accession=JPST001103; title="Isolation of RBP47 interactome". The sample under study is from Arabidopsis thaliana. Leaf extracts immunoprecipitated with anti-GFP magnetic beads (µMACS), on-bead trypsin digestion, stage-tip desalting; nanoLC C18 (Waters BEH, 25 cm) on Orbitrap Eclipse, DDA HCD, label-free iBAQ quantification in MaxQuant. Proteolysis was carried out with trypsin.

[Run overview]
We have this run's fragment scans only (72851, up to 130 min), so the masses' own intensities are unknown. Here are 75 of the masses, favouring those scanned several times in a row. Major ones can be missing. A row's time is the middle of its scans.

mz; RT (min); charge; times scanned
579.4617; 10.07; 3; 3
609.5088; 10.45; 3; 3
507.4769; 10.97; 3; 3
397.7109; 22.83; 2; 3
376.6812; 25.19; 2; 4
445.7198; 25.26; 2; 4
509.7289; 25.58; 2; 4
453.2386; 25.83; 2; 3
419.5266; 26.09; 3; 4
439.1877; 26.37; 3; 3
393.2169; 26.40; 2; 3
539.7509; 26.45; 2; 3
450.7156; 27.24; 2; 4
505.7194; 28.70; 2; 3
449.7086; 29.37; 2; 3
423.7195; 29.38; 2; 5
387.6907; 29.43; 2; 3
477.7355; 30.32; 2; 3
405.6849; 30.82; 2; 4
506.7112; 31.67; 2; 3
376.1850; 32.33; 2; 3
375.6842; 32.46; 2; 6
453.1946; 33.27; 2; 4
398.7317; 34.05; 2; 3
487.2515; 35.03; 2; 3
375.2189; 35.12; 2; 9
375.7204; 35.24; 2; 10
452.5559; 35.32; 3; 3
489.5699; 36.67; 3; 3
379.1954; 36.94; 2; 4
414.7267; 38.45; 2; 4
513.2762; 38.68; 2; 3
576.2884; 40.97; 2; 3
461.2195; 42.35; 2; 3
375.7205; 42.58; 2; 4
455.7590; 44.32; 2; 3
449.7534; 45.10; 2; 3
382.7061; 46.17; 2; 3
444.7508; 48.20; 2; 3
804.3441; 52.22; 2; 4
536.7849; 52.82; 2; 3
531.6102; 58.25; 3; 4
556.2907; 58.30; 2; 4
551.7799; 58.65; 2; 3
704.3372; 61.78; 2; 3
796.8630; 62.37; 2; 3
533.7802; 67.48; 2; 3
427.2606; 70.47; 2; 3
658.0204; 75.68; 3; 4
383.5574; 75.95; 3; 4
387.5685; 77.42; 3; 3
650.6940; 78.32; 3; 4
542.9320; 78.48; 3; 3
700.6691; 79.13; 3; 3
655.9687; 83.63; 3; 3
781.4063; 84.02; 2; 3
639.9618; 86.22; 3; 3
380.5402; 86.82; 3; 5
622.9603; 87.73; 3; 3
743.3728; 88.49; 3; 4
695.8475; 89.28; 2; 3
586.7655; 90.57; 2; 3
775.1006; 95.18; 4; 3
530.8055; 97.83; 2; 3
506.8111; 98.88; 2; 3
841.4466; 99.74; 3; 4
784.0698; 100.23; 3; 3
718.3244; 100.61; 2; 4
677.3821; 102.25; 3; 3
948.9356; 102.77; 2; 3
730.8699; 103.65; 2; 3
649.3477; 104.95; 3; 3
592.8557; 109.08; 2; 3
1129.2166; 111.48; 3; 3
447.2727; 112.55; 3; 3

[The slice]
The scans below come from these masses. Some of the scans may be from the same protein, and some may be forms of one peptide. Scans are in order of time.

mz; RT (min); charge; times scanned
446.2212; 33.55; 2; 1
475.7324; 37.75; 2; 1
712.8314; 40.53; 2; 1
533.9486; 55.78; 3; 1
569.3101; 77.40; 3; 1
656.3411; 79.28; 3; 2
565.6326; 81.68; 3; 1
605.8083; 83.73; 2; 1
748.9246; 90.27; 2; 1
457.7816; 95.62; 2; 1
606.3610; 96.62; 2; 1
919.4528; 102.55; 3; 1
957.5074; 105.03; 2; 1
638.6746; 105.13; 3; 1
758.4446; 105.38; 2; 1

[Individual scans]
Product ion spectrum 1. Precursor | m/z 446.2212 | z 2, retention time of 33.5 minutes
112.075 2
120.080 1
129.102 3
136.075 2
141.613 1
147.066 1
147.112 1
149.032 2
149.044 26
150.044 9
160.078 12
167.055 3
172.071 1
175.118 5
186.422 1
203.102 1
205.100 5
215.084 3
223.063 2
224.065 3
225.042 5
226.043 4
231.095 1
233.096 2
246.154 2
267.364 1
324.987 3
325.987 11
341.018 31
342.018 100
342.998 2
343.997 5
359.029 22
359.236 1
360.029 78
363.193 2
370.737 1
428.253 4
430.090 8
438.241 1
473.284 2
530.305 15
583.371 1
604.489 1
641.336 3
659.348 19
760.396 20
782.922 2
Hits: {"MTEGNIAR": "99%"}
Source protein: Dihydrolipoyllysine-residue acetyltransferase component 3 of pyruvate dehydrogenase complex, mitochondrial (At1g54220, Q5M729) (or a close relative)
Marked peaks: 175.118 y1; 205.100 a2; 215.084 b2-H2O; 233.096 b2; 246.154 y2; 359.236 y3; 473.284 y4; 530.305 y5; 641.336 y6-H2O; 659.348 y6; 760.396 y7

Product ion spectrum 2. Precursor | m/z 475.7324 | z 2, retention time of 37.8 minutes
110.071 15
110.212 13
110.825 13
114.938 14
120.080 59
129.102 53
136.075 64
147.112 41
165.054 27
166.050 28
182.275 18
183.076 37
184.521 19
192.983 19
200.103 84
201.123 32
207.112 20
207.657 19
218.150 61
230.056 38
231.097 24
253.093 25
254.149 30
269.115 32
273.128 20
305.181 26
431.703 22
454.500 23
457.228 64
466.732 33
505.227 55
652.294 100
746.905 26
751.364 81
Hits: {"AQVFGDDAK": "99%"}
Source protein: Myosin-1 (VIII-1, Q9LHE9)
Marked peaks: 120.080 Imm-F; 129.102 y1-H2O; 147.112 y1; 183.076 b2-NH3; 200.103 b2; 201.123 y2-NH3; 218.150 y2; 431.703 y8-NH3++; 466.732 precursor-H2O++; 505.227 y5; 652.294 y6; 751.364 y7

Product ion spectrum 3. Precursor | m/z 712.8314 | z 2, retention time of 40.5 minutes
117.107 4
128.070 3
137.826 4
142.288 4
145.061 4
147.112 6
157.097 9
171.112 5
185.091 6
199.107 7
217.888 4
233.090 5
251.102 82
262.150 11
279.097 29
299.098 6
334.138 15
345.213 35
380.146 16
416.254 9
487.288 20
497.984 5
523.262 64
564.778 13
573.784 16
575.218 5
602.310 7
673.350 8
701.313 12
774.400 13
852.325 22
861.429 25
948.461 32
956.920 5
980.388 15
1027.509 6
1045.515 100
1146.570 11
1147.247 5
Hits: {"DYTPSSTADAAPTK": "99%"}
Source protein: Dihydrolipoyllysine-residue acetyltransferase component 3 of pyruvate dehydrogenase complex, mitochondrial (At1g54220, Q5M729)
Marked peaks: 147.112 y1; 157.097 internal PS-CO; 171.112 internal TP-CO; 185.091 internal PS; 199.107 internal TP; 251.102 a2; 279.097 b2; 345.213 y3; 380.146 b3; 416.254 y4; 487.288 y5; 523.262 y11++; 564.778 y12-H2O++; 573.784 y12++; 602.310 y6; 673.350 y7; 774.400 y8; 861.429 y9; 948.461 y10; 1027.509 y11-H2O; 1045.515 y11; 1146.570 y12

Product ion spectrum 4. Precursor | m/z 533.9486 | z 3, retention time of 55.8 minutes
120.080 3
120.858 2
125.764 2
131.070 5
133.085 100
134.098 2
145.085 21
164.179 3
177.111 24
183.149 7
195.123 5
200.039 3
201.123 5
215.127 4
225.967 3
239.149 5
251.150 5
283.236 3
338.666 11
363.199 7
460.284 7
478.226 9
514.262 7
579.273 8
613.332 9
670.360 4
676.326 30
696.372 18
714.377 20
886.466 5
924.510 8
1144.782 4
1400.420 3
Hits: {"RIEDVTPIPTDSTR": "99%"}
Source protein: Small ribosomal subunit protein uS11z (RPS14A, Q9SIH0) (or a close relative)
Marked peaks: 338.666 y6++; 363.199 y3; 478.226 y4; 514.262 b4; 579.273 y5; 613.332 b5; 676.326 y6; 696.372 b6-H2O; 714.377 b6; 886.466 y8; 924.510 b8

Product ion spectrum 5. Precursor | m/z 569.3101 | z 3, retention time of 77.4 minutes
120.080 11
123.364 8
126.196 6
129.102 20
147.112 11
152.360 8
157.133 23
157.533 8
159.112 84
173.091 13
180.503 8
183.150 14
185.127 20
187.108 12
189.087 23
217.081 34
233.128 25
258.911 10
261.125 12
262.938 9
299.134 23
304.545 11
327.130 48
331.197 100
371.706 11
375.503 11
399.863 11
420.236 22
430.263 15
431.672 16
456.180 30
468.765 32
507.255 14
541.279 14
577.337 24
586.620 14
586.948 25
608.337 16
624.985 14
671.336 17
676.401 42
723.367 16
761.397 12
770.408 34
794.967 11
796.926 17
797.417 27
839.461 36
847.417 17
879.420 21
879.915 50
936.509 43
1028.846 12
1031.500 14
Hits: {"LAEDKNVPYVFVPSK": "99%"}
Source protein: Ribosomal protein L7Ae/L30e/S12e/Gadd45 family protein (At5g20160, F4K455)
Marked peaks: 120.080 Imm-F; 129.102 y1-H2O; 147.112 y1; 157.133 a2; 185.127 b2; 331.197 y3; 420.236 y7++; 430.263 y4; 468.765 y8++; 507.255 b9-NH3++; 577.337 y5; 671.336 b6; 676.401 y6; 761.397 y13++; 770.408 b7; 796.926 y14++; 839.461 y7; 936.509 y8

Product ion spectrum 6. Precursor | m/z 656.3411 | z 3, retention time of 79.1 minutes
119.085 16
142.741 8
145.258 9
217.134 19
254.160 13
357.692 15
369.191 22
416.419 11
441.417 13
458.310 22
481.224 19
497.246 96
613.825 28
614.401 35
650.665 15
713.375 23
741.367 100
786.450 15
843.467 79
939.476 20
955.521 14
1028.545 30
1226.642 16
Hits: {"RPDQPFPTGQGGDGVGLLR": "99%"}
Source protein: Coatomer subunit delta (At5g05010, Q93Y22)
Marked peaks: 254.160 b2; 369.191 b3; 458.310 y4; 497.246 b4; 613.825 y13++; 614.401 y6; 650.665 precursor-NH3+++; 713.375 a6; 741.367 b6; 786.450 y8; 843.467 y9; 939.476 b8; 1028.545 y11; 1226.642 y13

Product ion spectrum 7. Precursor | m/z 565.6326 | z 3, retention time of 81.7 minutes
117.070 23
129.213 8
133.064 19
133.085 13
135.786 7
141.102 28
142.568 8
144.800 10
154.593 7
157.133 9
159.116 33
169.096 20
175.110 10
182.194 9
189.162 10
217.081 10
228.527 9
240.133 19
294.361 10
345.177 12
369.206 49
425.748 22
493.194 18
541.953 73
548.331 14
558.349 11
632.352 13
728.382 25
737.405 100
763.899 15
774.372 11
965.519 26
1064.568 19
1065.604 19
Hits: {"APALDYVDIPHSQIR": "90%"}
Source protein: Dihydrolipoyllysine-residue acetyltransferase component 3 of pyruvate dehydrogenase complex, mitochondrial (At1g54220, Q5M729)
Marked peaks: 141.102 a2; 169.096 b2; 240.133 b3; 369.206 y6++; 425.748 y7++; 493.194 internal DYVD; 541.953 y14+++; 728.382 y12++; 737.405 y6; 763.899 y13++; 965.519 y8; 1064.568 y9

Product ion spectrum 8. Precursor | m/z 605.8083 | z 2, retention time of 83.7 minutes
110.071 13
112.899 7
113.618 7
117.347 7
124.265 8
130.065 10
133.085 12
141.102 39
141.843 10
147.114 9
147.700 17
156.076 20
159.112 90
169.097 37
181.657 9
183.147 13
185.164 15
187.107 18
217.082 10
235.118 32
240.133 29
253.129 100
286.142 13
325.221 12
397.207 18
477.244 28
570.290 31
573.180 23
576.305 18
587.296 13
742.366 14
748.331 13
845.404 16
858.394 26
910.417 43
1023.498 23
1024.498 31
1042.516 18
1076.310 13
Compared with scan 7, the neutral mass is about 484.27 Da lighter. Shared peaks include scan 7's b2 and b3. Moved by the same mass: scan 7's y6 to 253.129 (y2 here).
Hits: {"APALDYVDIPH": "99%"}
Source protein: Dihydrolipoyllysine-residue acetyltransferase component 3 of pyruvate dehydrogenase complex, mitochondrial (At1g54220, Q5M729)
Marked peaks: 110.071 Imm-H; 141.102 a2; 156.076 y1; 169.097 b2; 235.118 y2-H2O; 240.133 b3; 253.129 y2; 397.207 internal PALD; 477.244 y8-H2O++; 570.290 y10++; 845.404 b8; 858.394 y7; 1024.498 y9-H2O; 1042.516 y9

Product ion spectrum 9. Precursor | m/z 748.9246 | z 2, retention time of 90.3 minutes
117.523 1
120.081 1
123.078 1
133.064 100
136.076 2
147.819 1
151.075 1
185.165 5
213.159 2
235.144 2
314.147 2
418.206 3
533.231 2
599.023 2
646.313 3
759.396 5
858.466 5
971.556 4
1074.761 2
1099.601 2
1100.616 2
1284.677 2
Hits: {"LVGQQLVLLDGGER": "99%"}
Source protein: NDR1/HIN1-like protein 3 (NHL3, Q9FNH6)
Marked peaks: 185.165 a2; 213.159 b2; 314.147 internal GQQ; 418.206 y4; 533.231 y5; 646.313 y6; 759.396 y7; 858.466 y8; 971.556 y9; 1099.601 y10; 1284.677 y12

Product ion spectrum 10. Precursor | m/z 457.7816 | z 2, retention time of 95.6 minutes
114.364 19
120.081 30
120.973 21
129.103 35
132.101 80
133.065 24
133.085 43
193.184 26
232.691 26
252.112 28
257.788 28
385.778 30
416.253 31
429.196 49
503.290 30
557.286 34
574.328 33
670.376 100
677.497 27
Hits: {"DAIEKLLI": "95%"}
Source protein: Ribosomal protein L7Ae/L30e/S12e/Gadd45 family protein (At5g20160, F4K455)
Marked peaks: 132.101 y1; 429.196 b4; 557.286 b5; 670.376 b6

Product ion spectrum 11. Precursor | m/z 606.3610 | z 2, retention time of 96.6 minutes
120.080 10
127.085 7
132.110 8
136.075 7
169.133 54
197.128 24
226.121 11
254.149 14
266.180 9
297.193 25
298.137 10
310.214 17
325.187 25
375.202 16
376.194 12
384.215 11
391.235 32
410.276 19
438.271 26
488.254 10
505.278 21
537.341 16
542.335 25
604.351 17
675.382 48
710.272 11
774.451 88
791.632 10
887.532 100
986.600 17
Hits: {"AGPVLVAVNPFK": "99%"}
Source protein: Myosin-1 (VIII-1, Q9LHE9) (or a close relative)
Marked peaks: 120.080 Imm-F; 169.133 internal PV-CO; 197.128 internal PV; 226.121 b3; 254.149 internal GPV; 297.193 a4; 310.214 internal PVL; 325.187 b4; 391.235 y3; 410.276 a5; 438.271 b5; 488.254 y4-NH3; 505.278 y4; 537.341 b6; 542.335 y10++; 604.351 y5; 675.382 y6; 774.451 y7; 887.532 y8; 986.600 y9

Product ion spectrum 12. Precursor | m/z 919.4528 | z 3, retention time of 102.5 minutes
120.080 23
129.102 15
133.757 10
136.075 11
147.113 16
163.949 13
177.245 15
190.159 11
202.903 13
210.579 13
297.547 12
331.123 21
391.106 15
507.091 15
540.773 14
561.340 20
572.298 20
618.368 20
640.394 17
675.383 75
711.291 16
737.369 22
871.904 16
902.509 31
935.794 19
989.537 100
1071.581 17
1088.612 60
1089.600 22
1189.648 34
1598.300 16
Hits: {"ENSLKPEDYEGGTFTVSNLGGPFGIK": "90%"}
Source protein: Dihydrolipoyllysine-residue acetyltransferase component 3 of pyruvate dehydrogenase complex, mitochondrial (At1g54220, Q5M729) (or a close relative)
Marked peaks: 120.080 Imm-F; 129.102 y1-H2O; 136.075 Imm-Y; 147.113 y1; 331.123 b3; 561.340 y5; 572.298 b5; 618.368 y6; 675.383 y7; 902.509 y9; 989.537 y10; 1071.581 y11-NH3; 1088.612 y11; 1189.648 y12

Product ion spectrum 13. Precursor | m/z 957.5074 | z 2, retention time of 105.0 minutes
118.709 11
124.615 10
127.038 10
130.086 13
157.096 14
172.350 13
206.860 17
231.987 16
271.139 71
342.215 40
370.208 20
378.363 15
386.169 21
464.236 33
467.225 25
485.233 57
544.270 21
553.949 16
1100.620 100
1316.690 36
Hits: {"VGNVDISEPILEAISTEK": "90%"}
Source protein: Ribosomal RNA-processing 7 protein (RRP7, A0A1P8BGF0)
Marked peaks: 130.086 y1-NH3; 157.096 b2; 271.139 b3; 342.215 a4; 370.208 b4; 464.236 y4; 467.225 b5-H2O; 485.233 b5; 1100.620 y10; 1316.690 y12

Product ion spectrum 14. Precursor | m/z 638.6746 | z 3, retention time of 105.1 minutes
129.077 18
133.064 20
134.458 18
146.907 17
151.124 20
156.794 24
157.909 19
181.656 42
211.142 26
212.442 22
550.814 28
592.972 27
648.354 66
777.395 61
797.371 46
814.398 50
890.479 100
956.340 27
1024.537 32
Hits: {"VGNVDISEPILEAISTEK": "60%"}
Source protein: Ribosomal RNA-processing 7 protein (RRP7, A0A1P8BGF0), if the peptide is right
Marked peaks: 211.142 internal PI; 550.814 y10++; 648.354 y6; 777.395 y7; 797.371 b8-NH3; 814.398 b8; 890.479 y8; 1024.537 b10

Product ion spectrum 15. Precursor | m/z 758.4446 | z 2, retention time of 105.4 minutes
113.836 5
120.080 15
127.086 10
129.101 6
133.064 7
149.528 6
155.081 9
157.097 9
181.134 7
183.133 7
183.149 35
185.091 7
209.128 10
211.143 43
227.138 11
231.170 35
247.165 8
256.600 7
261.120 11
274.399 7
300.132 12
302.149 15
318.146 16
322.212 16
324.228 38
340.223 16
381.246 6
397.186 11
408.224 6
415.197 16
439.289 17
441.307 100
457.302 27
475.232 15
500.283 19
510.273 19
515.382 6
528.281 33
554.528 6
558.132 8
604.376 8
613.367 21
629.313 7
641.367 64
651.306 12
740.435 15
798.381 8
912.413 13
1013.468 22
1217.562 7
Hits: none found

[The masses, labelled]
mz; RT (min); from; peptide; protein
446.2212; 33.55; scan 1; MTEGNIAR; At1g54220 (or a close relative)
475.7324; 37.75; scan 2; AQVFGDDAK; VIII-1
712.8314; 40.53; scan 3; DYTPSSTADAAPTK; At1g54220
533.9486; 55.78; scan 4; RIEDVTPIPTDSTR; RPS14A (or a close relative)
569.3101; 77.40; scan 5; LAEDKNVPYVFVPSK; Ribosomal protein L7Ae/L30e/S12e/Gadd45 family protein (F4K455)
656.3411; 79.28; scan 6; RPDQPFPTGQGGDGVGLLR; At5g05010
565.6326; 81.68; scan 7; APALDYVDIPHSQIR; At1g54220
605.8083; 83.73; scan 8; APALDYVDIPH; At1g54220
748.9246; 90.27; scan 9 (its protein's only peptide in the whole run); LVGQQLVLLDGGER; NHL3 (rests on one peptide)
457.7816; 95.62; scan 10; DAIEKLLI; Ribosomal protein L7Ae/L30e/S12e/Gadd45 family protein (F4K455)
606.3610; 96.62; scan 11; AGPVLVAVNPFK; VIII-1 (or a close relative)
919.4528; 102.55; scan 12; ENSLKPEDYEGGTFTVSNLGGPFGIK; At1g54220 (or a close relative)
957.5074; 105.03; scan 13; VGNVDISEPILEAISTEK; RRP7
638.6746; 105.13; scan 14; VGNVDISEPILEAISTEK (uncertain); RRP7, if the peptide is right
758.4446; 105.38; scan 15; unassigned; -

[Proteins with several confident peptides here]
- Scans 1, 3, 7, 8 and 12: 5 peptides of Dihydrolipoyllysine-residue acetyltransferase component 3 of pyruvate dehydrogenase complex, mitochondrial (At1g54220, Q5M729). These scans cover residues 123-130, 198-211, 304-318 and 441-466 of its 539 residues. 2 of the peptides could also come from a close relative.
- Scans 2 and 11: 2 peptides of Myosin-1 (VIII-1, Q9LHE9). These scans cover residues 198-209 and 1085-1093 of its 1166 residues. 1 of the peptides could also come from a close relative.
- Scans 5 and 10: 2 peptides of Ribosomal protein L7Ae/L30e/S12e/Gadd45 family protein (At5g20160, F4K455). These scans cover residues 104-118 and 153-160 of its 160 residues.